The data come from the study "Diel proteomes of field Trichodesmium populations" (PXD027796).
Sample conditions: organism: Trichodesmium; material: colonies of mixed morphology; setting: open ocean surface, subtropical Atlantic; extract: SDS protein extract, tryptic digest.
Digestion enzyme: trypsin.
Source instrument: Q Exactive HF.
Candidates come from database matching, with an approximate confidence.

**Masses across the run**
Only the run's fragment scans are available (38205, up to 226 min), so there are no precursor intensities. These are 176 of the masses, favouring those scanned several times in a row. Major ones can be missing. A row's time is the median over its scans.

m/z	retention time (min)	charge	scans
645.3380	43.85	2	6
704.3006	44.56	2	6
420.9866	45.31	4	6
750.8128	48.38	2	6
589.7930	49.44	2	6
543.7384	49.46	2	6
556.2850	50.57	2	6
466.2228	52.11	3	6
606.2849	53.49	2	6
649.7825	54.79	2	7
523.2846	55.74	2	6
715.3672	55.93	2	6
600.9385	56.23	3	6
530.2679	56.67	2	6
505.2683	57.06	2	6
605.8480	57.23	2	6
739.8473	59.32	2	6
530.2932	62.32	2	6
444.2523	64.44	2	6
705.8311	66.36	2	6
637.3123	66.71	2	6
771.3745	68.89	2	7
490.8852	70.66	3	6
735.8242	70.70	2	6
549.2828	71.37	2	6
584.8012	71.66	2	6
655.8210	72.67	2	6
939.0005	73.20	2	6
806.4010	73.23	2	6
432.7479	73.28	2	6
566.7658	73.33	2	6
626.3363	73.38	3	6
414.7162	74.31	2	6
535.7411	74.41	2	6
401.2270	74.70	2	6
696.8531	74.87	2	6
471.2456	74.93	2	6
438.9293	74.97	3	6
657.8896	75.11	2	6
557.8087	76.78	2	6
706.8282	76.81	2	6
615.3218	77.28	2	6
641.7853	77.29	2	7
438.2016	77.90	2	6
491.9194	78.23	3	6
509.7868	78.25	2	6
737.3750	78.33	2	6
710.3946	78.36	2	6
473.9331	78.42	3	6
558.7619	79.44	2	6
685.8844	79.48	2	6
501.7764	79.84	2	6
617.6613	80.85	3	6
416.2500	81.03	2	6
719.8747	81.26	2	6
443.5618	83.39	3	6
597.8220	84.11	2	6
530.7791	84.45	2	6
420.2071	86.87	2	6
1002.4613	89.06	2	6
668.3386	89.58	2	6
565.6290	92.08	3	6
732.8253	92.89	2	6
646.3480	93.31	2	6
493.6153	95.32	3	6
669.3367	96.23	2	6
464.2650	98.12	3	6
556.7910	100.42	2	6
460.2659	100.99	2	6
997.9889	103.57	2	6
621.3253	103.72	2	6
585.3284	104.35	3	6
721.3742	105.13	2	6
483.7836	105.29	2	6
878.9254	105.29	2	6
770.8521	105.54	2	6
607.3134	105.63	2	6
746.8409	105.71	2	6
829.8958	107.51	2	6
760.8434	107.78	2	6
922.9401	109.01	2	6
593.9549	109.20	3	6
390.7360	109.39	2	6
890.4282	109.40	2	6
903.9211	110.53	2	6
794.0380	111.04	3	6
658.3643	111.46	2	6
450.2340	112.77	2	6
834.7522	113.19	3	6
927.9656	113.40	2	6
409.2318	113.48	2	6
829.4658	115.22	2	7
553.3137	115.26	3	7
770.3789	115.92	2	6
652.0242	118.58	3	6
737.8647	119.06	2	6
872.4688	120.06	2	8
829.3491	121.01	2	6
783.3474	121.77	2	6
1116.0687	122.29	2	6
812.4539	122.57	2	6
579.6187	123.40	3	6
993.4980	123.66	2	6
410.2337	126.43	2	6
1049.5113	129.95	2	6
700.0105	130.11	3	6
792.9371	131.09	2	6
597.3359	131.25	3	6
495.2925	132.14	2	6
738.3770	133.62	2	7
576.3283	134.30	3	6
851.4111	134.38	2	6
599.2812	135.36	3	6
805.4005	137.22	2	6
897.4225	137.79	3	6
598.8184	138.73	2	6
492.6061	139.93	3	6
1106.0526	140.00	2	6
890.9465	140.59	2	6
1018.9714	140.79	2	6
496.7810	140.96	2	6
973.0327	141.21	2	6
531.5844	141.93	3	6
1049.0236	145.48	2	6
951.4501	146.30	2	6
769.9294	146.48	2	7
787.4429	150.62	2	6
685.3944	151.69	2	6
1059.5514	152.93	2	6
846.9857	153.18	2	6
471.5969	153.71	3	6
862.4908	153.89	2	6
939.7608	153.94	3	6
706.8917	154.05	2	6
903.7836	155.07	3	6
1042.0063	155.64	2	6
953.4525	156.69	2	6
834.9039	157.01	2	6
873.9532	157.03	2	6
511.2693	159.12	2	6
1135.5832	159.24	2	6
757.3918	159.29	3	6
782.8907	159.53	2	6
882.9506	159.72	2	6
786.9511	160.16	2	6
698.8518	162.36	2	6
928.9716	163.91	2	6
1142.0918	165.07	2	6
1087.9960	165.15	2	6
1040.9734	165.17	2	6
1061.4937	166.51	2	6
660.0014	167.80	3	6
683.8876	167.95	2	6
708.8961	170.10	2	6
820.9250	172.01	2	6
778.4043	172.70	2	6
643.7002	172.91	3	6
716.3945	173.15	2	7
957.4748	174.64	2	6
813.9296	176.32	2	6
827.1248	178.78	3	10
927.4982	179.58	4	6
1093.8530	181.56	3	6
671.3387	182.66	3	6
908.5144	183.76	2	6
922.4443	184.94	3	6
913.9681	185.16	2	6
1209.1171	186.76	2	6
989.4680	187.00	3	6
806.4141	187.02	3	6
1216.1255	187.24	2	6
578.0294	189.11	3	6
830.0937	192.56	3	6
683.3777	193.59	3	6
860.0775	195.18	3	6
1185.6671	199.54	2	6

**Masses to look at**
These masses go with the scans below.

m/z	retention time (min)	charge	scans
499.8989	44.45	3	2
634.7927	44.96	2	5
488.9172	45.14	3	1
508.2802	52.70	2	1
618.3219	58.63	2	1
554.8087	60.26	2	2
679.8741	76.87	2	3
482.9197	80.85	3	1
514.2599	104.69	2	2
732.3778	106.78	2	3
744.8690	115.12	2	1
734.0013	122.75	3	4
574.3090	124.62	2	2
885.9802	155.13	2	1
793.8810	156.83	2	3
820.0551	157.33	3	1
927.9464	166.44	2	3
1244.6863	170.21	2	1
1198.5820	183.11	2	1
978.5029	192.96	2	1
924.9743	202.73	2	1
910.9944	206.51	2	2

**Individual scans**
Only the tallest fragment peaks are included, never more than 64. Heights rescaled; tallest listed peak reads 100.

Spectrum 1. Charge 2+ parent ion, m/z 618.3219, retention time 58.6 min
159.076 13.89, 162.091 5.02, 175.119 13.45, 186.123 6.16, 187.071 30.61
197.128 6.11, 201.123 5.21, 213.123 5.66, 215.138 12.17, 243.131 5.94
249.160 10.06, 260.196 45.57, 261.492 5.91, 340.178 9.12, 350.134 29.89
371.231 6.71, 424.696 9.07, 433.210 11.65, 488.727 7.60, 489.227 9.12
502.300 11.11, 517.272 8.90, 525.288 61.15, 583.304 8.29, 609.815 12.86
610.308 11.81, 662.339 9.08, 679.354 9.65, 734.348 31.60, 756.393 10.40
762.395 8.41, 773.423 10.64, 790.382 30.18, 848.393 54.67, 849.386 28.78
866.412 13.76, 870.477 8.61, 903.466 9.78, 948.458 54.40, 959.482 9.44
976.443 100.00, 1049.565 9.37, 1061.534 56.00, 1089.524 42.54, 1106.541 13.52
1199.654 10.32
What it could be:
* ADYIRDNQIK [98%]
Peak annotations: b8 at 976.443, y8++ at 525.288, a9 at 1061.534, b7 at 848.393, y2 at 260.196, b9 at 1089.524, b6 at 734.348, b2 at 187.071, b3 at 350.134, a2 at 159.076, y4 at 502.300, y6 at 773.423, y6-NH3 at 756.393, y8 at 1049.565, b8++ isotope at 489.227, b7++ at 424.696, b8++ at 488.727, y3-NH3 at 371.231

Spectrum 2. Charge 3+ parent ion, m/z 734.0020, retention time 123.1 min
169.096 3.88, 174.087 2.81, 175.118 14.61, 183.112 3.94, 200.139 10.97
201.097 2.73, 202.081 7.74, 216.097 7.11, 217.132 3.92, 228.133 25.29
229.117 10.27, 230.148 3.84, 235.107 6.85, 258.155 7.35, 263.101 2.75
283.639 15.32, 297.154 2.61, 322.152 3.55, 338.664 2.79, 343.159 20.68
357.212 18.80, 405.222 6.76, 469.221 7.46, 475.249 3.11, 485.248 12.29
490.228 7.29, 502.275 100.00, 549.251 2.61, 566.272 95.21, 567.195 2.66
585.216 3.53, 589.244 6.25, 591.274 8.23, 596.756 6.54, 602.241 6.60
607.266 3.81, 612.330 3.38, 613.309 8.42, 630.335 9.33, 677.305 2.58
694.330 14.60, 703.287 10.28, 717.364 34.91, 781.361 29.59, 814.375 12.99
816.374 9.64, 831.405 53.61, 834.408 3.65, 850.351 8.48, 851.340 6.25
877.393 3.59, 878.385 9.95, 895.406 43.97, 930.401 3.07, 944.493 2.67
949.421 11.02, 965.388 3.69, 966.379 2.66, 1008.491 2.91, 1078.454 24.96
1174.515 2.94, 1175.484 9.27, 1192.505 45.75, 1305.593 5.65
What it could be:
* GGLDFTKDDENINSQPFM[Oxidation]R [99%]
Peak annotations: y4-CH4SO at 502.275, y4 at 566.272, y7-CH4SO at 831.405, b11 at 1192.505, y7 at 895.406, y6-CH4SO at 717.364, y6 at 781.361, b3 at 228.133, b10 at 1078.454, b4 at 343.159, y4++ at 283.639, y1 at 175.118, y5 at 694.330, b9 at 949.421, a3 at 200.139, internal LD at 229.117, y7-NH3 at 878.385, y5-CH4SO at 630.335, b11-NH3 at 1175.484, b6 at 591.274, internal NS at 202.081, y3 at 469.221, y2-CH4SO at 258.155, b5 at 490.228, internal SQ at 216.097, internal DF-CO at 235.107, y3-CH4SO at 405.222, b11++ at 596.756, b12 at 1305.593, internal TK at 230.148, y7-H2O at 877.393, y2 at 322.152, y8 at 1008.491, internal NS-CO at 174.087, internal DF at 263.101, y8-CH4SO at 944.493, y4-NH3 at 549.251, y5-NH3 at 677.305

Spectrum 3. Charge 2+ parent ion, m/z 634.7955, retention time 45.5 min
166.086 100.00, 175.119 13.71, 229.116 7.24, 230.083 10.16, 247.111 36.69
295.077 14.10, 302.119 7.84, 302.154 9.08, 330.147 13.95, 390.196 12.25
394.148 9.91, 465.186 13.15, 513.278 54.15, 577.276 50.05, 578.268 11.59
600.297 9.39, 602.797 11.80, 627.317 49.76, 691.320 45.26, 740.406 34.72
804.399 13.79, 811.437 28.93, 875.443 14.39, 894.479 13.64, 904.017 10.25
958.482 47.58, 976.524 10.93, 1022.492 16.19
What it could be:
* VMM[Dioxidation]AINPSAM[Oxidation]R [80%]
* VM[Dioxidation]MAINPSAM[Oxidation]R [5%]
The peaks do not settle the modification site.
Peak annotations for the first candidate: y5-CH4SO at 513.278, y5 at 577.276, y6 at 691.320, y7-CH4SO at 740.406, y8 at 875.443, y7 at 804.399, y1 at 175.119, b4 at 465.186, precursor-CH4SO++ at 602.797, b5 at 578.268, b3 at 394.148

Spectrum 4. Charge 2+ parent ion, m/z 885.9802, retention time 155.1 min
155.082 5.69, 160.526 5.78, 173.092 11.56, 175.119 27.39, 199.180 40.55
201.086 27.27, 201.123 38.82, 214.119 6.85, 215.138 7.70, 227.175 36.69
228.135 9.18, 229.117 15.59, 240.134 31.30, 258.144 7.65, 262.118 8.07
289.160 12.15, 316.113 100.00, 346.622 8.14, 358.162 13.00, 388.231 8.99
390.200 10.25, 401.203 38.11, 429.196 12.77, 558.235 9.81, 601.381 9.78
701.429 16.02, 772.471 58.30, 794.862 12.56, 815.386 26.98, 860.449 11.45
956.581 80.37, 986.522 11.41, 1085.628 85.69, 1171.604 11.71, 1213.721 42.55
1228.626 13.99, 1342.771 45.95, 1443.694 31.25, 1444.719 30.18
What it could be:
* AEDIEKEALATLVVNR [99%]
Peak annotations: b3 at 316.113, y10 at 1085.628, y9 at 956.581, y7 at 772.471, y12 at 1342.771, y11 at 1213.721, internal DI-CO at 201.123, a4 at 401.203, internal EK-H2O at 240.134, y1 at 175.119, b2 at 201.086, b7 at 815.386, y6 at 701.429, internal DI at 229.117, internal EDI at 358.162, b4 at 429.196, y2 at 289.160, a2 at 173.092, b5 at 558.235, y3 at 388.231, internal TL at 215.138, internal EK at 258.144, internal VN at 214.119

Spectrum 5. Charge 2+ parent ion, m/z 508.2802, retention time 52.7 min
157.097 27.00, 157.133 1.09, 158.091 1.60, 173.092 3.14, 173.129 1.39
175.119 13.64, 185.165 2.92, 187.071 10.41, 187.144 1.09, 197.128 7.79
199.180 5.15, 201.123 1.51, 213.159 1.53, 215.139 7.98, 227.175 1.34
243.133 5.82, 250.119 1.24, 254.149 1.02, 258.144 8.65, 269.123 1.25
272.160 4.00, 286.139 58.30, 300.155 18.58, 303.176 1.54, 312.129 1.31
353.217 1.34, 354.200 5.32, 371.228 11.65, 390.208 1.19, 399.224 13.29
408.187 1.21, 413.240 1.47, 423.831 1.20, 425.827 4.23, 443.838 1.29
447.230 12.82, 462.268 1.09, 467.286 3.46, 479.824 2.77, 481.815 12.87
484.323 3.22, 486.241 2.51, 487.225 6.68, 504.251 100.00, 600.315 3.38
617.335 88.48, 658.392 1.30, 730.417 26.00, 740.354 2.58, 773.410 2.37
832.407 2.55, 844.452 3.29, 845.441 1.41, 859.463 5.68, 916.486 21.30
What it could be:
* VGEIIGGSQR [90%]
* VGELIGGSQR [10%]
These differ only by I and L, which have the same mass.
Peak annotations for the first candidate: y5 at 504.251, y6 at 617.335, b3 at 286.139, b2 at 157.097, y7 at 730.417, y9 at 916.486, internal GEI at 300.155, y1 at 175.119, b4 at 399.224, y4 at 447.230, a4 at 371.228, internal GE at 187.071, a3 at 258.144, internal EI-CO at 215.139, y5-NH3 at 487.225, internal EI at 243.133, y8 at 859.463, internal II-CO at 199.180, y5-H2O at 486.241, y1-NH3 at 158.091, y2 at 303.176, internal GEII at 413.240, internal II at 227.175, y3 at 390.208

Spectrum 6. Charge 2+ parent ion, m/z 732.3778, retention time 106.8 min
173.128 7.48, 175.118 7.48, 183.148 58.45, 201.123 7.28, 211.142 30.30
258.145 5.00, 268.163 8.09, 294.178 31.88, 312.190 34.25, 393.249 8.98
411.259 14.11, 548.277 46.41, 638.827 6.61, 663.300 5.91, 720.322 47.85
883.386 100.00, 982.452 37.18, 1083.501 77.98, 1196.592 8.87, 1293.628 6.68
What it could be:
* GIPLTVYGDGSQTR [99%]
Peak annotations: y8 at 883.386, y10 at 1083.501, internal IP-CO at 183.148, y7 at 720.322, y5 at 548.277, y9 at 982.452, internal PLT at 312.190, internal PLT-H2O at 294.178, internal IP at 211.142, internal PLTV at 411.259, y11 at 1196.592, b3 at 268.163, internal TV-CO at 173.128, y1 at 175.118, internal TV at 201.123, y12 at 1293.628, y6 at 663.300

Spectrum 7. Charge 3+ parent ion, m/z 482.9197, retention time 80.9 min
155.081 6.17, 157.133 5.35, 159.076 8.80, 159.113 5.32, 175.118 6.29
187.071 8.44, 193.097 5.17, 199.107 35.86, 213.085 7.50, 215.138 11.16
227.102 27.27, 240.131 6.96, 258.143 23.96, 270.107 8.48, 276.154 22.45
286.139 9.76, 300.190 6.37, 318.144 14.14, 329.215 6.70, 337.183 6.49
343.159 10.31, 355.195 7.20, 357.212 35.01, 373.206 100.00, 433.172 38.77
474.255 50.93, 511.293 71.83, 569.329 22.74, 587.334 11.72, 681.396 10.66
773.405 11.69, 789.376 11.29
What it could be:
* KIDPGYDALTPEK [99%]
Peak annotations: y3 at 373.206, b5 at 511.293, y4 at 474.255, internal DPGY at 433.172, internal TP at 199.107, b3 at 357.212, internal PE at 227.102, y2-H2O at 258.143, y5-H2O at 569.329, y2 at 276.154, internal PGY at 318.144, y5 at 587.334, y7 at 773.405, b7 at 789.376, internal LT at 215.138, internal DA-CO at 159.076, internal DPG at 270.107, internal DA at 187.071, internal DP at 213.085, y3-H2O at 355.195, a3 at 329.215, internal PG at 155.081

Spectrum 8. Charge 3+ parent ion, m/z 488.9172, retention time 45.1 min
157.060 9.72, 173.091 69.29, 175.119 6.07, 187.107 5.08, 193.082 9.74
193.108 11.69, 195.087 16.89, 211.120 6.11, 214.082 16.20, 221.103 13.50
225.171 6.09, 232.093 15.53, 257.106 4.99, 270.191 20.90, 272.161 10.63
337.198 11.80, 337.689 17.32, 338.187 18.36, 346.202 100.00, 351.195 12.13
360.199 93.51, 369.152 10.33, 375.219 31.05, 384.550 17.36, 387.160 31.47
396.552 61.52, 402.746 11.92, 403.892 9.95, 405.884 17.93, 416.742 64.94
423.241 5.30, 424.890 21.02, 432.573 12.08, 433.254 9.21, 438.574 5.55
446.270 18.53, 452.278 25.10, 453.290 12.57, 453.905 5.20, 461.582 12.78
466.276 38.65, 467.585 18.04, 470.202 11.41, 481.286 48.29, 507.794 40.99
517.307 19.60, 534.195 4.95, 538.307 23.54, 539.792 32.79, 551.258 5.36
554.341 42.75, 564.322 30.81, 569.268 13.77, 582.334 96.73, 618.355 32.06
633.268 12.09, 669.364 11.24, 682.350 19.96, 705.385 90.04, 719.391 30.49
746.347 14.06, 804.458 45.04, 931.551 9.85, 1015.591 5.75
What it could be:
* RLPNTHLVM[Oxidation]HGSS [99%]
Peak annotations: b5 at 582.334, b6++ at 360.199, b7++ at 416.742, b4 at 481.286, a5 at 554.341, b8++ at 466.276, b9++ at 539.792, y4 at 387.160, b5-H2O at 564.322, b6 at 719.391, b2 at 270.191, y7-CH4SO at 682.350, precursor-CH4SO+++ at 467.585, y3-H2O at 232.093, y7 at 746.347, y6-CH4SO at 569.268, a4 at 453.290, b6-H2O++ at 351.195, y6 at 633.268, y4-H2O at 369.152, b8 at 931.551, y2 at 193.082, b3-H2O++ at 175.119, y5 at 534.195

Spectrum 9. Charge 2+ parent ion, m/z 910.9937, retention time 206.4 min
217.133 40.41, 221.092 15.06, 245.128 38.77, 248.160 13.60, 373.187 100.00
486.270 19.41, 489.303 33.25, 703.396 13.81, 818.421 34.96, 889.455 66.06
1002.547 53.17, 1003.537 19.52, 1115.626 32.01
What it could be:
* YGLPFQLLADVDGAITK [99%]
Peak annotations: internal PFQ at 373.187, y9 at 889.455, y10 at 1002.547, internal PF-CO at 217.133, internal PF at 245.128, y8 at 818.421, y5 at 489.303, y11 at 1115.626, internal LPFQ at 486.270, b2 at 221.092, y7 at 703.396, y2 at 248.160

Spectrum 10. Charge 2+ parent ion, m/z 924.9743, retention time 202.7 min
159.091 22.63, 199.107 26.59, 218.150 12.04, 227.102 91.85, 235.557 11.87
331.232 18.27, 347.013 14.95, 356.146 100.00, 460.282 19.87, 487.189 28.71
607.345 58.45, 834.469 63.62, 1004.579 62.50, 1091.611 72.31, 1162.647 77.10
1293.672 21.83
What it could be:
* ISPEEMASGLGAVFQ[Deamidated]LAK [99%]
Peak annotations: internal PEE at 356.146, internal PE at 227.102, y12 at 1162.647, y11 at 1091.611, y8 at 834.469, y10 at 1004.579, y5 at 607.345, internal PEEM at 487.189, internal PE-CO at 199.107, y4 at 460.282, y3 at 331.232, y2 at 218.150

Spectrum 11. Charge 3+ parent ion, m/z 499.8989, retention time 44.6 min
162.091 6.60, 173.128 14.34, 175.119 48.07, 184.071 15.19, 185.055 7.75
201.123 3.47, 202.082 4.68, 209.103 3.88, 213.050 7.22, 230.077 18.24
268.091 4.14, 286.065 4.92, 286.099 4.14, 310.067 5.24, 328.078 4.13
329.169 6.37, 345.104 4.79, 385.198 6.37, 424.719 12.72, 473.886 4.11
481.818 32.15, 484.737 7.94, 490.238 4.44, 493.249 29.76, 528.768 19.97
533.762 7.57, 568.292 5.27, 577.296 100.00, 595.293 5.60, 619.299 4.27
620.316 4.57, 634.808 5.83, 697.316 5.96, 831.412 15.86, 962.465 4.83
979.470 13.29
What it could be:
* NDDPAHASRPFDR [99%]
Peak annotations: y10++ at 577.296, y1 at 175.119, y8++ at 493.249, y9++ at 528.768, b2 at 230.077, y7-NH3 at 831.412, y7++ at 424.719, y8-NH3++ at 484.737, b2-NH3 at 213.050, y10+++ at 385.198, y11++ at 634.808, y10-H2O++ at 568.292, b3 at 345.104, a2 at 202.082, b3-NH3 at 328.078, internal AH at 209.103

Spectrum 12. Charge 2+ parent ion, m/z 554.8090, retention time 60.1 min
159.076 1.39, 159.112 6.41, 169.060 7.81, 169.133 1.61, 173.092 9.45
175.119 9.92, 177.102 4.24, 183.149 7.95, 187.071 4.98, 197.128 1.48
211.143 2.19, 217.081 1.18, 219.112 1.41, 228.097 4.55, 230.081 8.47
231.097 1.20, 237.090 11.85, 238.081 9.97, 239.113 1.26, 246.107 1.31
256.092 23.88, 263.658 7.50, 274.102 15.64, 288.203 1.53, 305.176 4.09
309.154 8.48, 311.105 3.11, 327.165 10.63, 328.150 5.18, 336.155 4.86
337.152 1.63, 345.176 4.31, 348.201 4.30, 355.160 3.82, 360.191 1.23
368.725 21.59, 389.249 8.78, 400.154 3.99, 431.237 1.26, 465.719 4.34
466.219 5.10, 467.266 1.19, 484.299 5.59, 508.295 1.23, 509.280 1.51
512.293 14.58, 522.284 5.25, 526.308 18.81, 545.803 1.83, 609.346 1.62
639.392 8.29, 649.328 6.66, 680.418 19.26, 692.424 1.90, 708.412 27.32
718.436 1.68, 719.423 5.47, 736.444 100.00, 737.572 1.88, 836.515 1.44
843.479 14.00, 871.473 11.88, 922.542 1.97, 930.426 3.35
What it could be:
* EGSVPLHTLR [99%]
Peak annotations: y6 at 736.444, b3-H2O at 256.092, y6++ at 368.725, y4 at 526.308, b3 at 274.102, y1 at 175.119, y3 at 389.249, y5 at 639.392, internal PL-CO at 183.149, b2-H2O at 169.060, y6-NH3 at 719.423, b2 at 187.071, internal PLH at 348.201, b4-H2O at 355.160, internal PL at 211.143, y8 at 922.542, precursor-H2O++ at 545.803, y6-H2O at 718.436, internal VP-CO at 169.133, y2 at 288.203, y4-NH3 at 509.280, internal VP at 197.128, a2 at 159.076, a3 at 246.107, internal HT at 239.113, y4-H2O at 508.295

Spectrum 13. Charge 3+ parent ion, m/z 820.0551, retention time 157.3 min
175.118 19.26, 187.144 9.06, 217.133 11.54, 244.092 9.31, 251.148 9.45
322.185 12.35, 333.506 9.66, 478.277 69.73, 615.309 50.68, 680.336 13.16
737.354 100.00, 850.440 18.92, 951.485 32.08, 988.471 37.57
What it could be:
* KAQTGEPFEFDQETLGSDGVFR [90%]
Peak annotations: y7 at 737.354, y4 at 478.277, b6 at 615.309, b9 at 988.471, y9 at 951.485, y1 at 175.118, y8 at 850.440, y6 at 680.336, y2 at 322.185, internal DQ at 244.092

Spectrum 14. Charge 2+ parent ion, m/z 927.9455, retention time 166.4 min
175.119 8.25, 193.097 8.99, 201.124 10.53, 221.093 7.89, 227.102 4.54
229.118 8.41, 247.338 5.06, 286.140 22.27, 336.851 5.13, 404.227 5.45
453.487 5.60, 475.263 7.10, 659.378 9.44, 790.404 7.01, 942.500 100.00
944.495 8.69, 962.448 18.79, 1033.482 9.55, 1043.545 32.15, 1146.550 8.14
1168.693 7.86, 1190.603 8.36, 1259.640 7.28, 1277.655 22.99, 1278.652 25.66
What it could be:
* DLGYESFTPGEALAAASR [99%]
Peak annotations: y10 at 942.500, y11 at 1043.545, y13 isotope at 1278.652, y13 at 1277.655, b3 at 286.140, a2 at 201.124, y7 at 659.378, internal GY-CO at 193.097, b2 at 229.118, y12 at 1190.603, y1 at 175.119, internal GY at 221.093, y13-H2O at 1259.640, y5 at 475.263, y4 at 404.227

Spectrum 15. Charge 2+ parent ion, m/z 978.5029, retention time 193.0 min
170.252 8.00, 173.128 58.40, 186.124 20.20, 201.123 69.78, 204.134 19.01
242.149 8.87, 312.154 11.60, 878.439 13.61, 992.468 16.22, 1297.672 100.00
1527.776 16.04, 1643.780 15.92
What it could be:
* SLLDTEPVDLLIGNSYGK plus a sodium ion in place of a proton (+21.982 Da), site not determined [40%]
Peak annotations: y12 at 1297.672, b2 at 201.123, a2 at 173.128, y2-H2O at 186.124, y2 at 204.134, b9 at 992.468, y14 at 1527.776, y16++ at 878.439

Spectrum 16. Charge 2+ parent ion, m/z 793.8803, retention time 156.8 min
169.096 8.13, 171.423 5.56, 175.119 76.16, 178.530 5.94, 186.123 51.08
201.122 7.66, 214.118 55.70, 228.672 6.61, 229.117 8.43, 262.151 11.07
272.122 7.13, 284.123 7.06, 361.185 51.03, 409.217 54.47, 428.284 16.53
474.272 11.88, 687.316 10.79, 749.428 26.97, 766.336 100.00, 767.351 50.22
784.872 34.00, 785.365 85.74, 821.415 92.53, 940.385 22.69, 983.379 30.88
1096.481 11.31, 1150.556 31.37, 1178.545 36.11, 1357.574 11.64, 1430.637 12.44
What it could be:
* NVFLLPDGNGEFSR + a sodium ion in place of a proton (+21.982 Da) (site open) [90%]
Peak annotations: y7 at 766.336, b7 at 821.415, precursor-NH3++ at 785.365, y1 at 175.119, b2 at 214.118, y3 at 409.217, a2 at 186.123, b3 at 361.185, b11 at 1178.545, precursor-H2O++ at 784.872, y9-NH3 at 983.379, b4 at 474.272, y10-NH3 at 1096.481, y2 at 262.151, y12++ at 687.316

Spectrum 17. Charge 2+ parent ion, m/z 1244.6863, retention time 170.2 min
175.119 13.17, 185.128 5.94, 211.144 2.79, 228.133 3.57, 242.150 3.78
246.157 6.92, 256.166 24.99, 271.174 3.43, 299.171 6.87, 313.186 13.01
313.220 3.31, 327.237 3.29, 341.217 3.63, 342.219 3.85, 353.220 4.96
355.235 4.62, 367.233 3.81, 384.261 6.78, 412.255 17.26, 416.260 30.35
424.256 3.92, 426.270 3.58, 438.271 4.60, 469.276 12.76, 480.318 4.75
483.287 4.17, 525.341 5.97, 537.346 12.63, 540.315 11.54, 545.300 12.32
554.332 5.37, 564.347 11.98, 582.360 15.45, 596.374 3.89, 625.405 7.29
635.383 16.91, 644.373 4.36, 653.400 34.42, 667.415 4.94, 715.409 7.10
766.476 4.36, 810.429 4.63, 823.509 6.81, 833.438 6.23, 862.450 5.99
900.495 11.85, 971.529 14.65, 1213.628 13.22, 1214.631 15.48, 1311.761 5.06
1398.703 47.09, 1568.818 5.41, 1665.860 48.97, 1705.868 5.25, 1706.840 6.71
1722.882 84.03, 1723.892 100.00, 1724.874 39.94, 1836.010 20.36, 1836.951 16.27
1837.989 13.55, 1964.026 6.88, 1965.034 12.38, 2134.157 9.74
What it could be:
* ALAVGLGAIGPGIGQGNAAGQAVEGIAR [99%]
Peak annotations: y19 isotope at 1723.892, y19 at 1722.882, y18 at 1665.860, y15 at 1398.703, b8 at 653.400, y4 at 416.260, b3 at 256.166, b5 at 412.255, b8-H2O at 635.383, y13 isotope at 1214.631, b7 at 582.360, y10 at 971.529, y13 at 1213.628, y1 at 175.119, y22 isotope at 1965.034, y5 at 545.300, b7-H2O at 564.347, y9 at 900.495, y24 at 2134.157, a8 at 625.405, y7 at 715.409, y2 at 246.157, y22 at 1964.026, internal IGQ at 299.171, b10 at 823.509, a5 at 384.261, y18++ at 833.438, b6 at 525.341, b2 at 185.128, y17 at 1568.818, y19-NH3 at 1705.868, b4 at 355.235, b9 at 766.476, y6 at 644.373, y3-NH3 at 342.219, internal LGA at 242.150, internal LAVG at 341.217, internal AVG at 228.133, a4 at 327.237

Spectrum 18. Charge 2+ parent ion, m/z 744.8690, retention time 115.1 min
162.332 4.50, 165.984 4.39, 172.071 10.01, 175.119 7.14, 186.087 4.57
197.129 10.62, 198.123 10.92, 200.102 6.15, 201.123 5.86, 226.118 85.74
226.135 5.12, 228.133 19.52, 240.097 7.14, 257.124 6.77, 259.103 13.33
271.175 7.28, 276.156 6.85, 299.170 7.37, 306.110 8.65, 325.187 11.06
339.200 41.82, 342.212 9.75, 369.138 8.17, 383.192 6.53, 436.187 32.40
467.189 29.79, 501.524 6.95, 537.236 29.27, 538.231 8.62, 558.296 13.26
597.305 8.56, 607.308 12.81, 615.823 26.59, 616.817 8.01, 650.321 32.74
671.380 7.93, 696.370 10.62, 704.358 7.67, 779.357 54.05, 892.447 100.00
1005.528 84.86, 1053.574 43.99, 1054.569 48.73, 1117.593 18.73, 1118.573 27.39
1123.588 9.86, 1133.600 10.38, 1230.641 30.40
What it could be:
* SGNPQILELTC[Carbamidomethyl]EK [99%]
Peak annotations: y7 at 892.447, internal PQ at 226.118, y8 at 1005.528, y6 at 779.357, b10 isotope at 1054.569, b10 at 1053.574, y5 at 650.321, y3 at 436.187, y10 at 1230.641, b5-NH3 at 467.189, y4 at 537.236, y10++ at 615.823, b3 at 259.103, y9-H2O++ at 558.296, y10-NH3++ at 607.308, internal PQ-CO at 198.123, y9 at 1133.600, internal GN at 172.071, b6 at 597.305, y2 at 276.156

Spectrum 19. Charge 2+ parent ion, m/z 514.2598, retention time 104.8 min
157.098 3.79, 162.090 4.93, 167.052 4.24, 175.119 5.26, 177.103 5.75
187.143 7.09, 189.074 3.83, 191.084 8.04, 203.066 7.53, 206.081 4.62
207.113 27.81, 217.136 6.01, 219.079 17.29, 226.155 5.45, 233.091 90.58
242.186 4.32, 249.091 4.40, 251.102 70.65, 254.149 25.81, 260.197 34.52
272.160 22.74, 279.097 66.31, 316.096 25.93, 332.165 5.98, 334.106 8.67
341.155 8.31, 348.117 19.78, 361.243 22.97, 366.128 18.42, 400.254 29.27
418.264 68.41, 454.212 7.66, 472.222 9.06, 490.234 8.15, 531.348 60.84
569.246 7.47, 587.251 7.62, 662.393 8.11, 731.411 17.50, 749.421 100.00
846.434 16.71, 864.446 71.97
What it could be:
* YDSMLGTLK [99%]
Peak annotations: y7 at 749.421, y8 at 864.446, a2 at 251.102, y4 at 418.264, b2 at 279.097, y5 at 531.348, y2 at 260.197, y4-H2O at 400.254, internal DSM-H2O at 316.096, internal LGT-H2O at 254.149, y3 at 361.243, internal LGT at 272.160, b3-H2O at 348.117, b3 at 366.128, y7-H2O at 731.411, internal SM at 219.079, y8-H2O at 846.434, internal DSM at 334.106, y6 at 662.393, internal SM-CO at 191.084, internal DS at 203.066, internal SML at 332.165, y2-H2O at 242.186

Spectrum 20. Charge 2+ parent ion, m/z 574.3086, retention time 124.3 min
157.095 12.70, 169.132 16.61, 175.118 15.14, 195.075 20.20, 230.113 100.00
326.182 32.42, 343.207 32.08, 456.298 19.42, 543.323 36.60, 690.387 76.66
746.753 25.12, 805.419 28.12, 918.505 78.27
What it could be: unknown

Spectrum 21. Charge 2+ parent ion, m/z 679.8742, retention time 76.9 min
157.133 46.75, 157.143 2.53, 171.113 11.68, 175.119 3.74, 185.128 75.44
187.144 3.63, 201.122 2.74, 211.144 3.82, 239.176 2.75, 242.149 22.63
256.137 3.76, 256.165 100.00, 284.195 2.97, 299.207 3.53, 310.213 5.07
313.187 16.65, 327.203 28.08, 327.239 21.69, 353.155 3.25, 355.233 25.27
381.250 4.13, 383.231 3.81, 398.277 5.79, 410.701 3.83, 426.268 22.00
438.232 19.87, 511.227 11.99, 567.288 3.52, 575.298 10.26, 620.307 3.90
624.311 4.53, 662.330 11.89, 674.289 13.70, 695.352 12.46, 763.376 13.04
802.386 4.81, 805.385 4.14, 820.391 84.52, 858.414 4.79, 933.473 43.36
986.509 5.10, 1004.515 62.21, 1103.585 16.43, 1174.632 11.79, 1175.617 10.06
What it could be:
* ALAVAIGTSHGAYK [99%]
Peak annotations: b3 at 256.165, y8 at 820.391, b2 at 185.128, y10 at 1004.515, a2 at 157.133, y9 at 933.473, b4 at 355.233, internal AVA at 242.149, b5 at 426.268, a4 at 327.239, y4 at 438.232, y11 at 1103.585, y7 at 763.376, y6 at 662.330, y12 at 1174.632, internal AV at 171.113, y5 at 575.298, a5 at 398.277, y10-H2O at 986.509, y8-H2O at 802.386, y8++ at 410.701, internal SHGA at 353.155, internal LAV at 284.195

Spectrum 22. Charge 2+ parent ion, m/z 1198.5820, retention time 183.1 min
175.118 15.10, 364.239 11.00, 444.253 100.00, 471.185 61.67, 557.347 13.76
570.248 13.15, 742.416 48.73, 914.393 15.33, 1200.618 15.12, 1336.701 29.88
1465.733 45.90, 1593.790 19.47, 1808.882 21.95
What it could be:
* EPFDVTNQEGNYFLANLPATR [90%]
Peak annotations: y4 at 444.253, b4-H2O at 471.185, y7 at 742.416, y13 at 1465.733, y12 at 1336.701, y16 at 1808.882, y14 at 1593.790, y1 at 175.118, b5-H2O at 570.248

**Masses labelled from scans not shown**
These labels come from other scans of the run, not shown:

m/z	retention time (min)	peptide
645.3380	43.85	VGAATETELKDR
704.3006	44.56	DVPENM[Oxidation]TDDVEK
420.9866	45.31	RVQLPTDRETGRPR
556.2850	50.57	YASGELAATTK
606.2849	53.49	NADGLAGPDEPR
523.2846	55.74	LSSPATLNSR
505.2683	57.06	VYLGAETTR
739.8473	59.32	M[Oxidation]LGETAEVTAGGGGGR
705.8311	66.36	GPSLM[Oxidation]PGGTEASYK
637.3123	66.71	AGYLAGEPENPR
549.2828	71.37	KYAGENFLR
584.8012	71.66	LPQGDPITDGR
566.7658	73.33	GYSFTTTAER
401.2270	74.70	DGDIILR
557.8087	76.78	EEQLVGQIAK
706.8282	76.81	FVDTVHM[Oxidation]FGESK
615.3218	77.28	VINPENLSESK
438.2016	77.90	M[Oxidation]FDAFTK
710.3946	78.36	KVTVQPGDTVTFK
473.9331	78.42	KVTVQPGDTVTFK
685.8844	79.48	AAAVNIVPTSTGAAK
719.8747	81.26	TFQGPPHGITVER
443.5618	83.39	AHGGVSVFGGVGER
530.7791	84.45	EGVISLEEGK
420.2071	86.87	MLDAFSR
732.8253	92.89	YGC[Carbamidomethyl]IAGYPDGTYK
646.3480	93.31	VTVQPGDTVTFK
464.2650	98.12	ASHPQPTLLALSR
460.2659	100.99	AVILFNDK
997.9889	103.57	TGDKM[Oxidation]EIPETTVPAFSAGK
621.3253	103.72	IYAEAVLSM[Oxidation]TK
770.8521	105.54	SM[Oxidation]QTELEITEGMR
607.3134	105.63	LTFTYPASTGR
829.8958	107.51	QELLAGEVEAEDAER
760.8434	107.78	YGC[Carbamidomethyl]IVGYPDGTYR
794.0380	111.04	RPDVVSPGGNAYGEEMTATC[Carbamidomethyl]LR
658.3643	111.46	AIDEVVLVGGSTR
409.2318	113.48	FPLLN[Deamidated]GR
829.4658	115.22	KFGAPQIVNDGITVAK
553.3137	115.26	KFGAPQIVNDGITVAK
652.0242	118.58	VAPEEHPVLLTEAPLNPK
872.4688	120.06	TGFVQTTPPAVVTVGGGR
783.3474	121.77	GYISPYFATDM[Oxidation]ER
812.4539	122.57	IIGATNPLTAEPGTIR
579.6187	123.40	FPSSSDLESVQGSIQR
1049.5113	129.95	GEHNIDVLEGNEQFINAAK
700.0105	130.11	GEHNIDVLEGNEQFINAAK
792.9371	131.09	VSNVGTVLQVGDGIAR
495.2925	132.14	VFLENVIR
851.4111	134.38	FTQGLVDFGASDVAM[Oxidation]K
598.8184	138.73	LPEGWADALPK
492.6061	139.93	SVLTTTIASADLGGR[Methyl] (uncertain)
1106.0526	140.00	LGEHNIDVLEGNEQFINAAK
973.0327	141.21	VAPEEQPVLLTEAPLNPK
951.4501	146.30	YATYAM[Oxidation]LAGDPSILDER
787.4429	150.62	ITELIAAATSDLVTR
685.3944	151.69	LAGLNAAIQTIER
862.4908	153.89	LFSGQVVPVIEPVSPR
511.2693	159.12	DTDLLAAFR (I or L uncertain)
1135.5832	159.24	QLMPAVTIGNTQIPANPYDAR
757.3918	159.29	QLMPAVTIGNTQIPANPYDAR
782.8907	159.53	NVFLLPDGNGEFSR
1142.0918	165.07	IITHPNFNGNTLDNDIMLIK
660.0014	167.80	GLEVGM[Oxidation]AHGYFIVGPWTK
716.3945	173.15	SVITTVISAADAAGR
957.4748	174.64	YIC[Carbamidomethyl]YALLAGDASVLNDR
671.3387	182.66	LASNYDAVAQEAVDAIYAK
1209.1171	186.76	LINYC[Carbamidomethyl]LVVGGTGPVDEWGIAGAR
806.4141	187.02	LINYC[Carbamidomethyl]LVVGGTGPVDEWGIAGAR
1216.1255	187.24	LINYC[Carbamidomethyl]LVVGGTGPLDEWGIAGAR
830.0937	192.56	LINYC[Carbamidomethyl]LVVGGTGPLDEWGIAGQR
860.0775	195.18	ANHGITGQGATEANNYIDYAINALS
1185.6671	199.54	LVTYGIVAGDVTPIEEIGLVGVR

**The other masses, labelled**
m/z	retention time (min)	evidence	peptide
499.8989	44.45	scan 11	NDDPAHASRPFDR
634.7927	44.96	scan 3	VMM[Dioxidation]AINPSAM[Oxidation]R (site uncertain)
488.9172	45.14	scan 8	RLPNTHLVM[Oxidation]HGSS
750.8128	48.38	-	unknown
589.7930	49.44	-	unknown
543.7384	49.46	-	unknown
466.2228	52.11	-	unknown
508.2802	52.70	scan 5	VGEIIGGSQR
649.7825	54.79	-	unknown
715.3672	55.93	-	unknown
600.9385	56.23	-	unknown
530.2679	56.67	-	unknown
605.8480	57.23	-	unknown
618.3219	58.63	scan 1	ADYIRDNQIK
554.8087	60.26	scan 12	EGSVPLHTLR
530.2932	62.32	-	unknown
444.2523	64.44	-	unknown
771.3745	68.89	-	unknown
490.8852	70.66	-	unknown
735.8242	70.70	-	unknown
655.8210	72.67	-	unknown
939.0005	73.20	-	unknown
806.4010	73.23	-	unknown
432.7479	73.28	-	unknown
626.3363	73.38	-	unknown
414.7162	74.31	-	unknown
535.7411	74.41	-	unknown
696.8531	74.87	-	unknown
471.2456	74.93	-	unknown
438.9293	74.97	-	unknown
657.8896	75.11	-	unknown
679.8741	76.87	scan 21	ALAVAIGTSHGAYK
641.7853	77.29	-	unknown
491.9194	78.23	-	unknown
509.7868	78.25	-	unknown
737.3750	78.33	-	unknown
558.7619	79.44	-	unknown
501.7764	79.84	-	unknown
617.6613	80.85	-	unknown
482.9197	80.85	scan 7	KIDPGYDALTPEK
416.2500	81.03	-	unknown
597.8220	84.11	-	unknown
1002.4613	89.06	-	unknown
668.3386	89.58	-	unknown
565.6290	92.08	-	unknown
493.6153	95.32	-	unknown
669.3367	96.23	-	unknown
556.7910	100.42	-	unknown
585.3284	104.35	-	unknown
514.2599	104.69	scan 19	YDSMLGTLK
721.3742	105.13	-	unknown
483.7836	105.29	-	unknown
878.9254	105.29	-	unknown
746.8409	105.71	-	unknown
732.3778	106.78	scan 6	GIPLTVYGDGSQTR
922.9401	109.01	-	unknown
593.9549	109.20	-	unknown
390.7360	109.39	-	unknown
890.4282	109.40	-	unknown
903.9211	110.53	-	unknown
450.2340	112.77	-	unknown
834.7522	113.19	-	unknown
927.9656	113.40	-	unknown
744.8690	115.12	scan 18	SGNPQILELTC[Carbamidomethyl]EK
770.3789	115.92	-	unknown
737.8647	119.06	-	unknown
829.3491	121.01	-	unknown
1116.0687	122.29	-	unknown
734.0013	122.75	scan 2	GGLDFTKDDENINSQPFM[Oxidation]R
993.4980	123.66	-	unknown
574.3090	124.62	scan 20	unknown
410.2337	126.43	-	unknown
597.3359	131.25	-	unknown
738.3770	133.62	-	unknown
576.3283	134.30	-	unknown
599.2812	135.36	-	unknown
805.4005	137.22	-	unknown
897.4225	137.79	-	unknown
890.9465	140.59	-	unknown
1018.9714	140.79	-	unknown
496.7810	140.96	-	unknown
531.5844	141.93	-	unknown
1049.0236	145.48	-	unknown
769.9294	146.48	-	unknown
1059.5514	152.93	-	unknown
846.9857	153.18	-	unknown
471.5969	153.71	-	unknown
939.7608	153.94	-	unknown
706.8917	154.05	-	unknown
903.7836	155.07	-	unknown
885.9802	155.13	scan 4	AEDIEKEALATLVVNR
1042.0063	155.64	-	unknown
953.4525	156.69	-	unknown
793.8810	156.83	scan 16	NVFLLPDGNGEFSR, carrying a sodium ion in place of a proton (+21.982 Da) at an undetermined site
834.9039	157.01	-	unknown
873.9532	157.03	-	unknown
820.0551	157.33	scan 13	KAQTGEPFEFDQETLGSDGVFR
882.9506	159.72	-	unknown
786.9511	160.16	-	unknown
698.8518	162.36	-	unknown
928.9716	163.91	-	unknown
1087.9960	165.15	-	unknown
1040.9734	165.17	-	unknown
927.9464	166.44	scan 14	DLGYESFTPGEALAAASR
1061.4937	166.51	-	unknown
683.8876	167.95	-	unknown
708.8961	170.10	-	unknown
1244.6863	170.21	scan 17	ALAVGLGAIGPGIGQGNAAGQAVEGIAR
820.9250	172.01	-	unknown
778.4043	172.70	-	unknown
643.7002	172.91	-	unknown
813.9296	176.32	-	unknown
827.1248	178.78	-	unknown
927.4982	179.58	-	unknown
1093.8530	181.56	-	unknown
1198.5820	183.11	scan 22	EPFDVTNQEGNYFLANLPATR
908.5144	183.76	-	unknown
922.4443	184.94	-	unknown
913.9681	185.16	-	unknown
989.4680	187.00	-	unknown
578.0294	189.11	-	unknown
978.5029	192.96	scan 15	SLLDTEPVDLLIGNSYGK + a sodium ion in place of a proton (+21.982 Da) (site open) (only a guess)
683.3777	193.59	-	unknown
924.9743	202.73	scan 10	ISPEEMASGLGAVFQ[Deamidated]LAK
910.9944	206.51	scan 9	YGLPFQLLADVDGAITK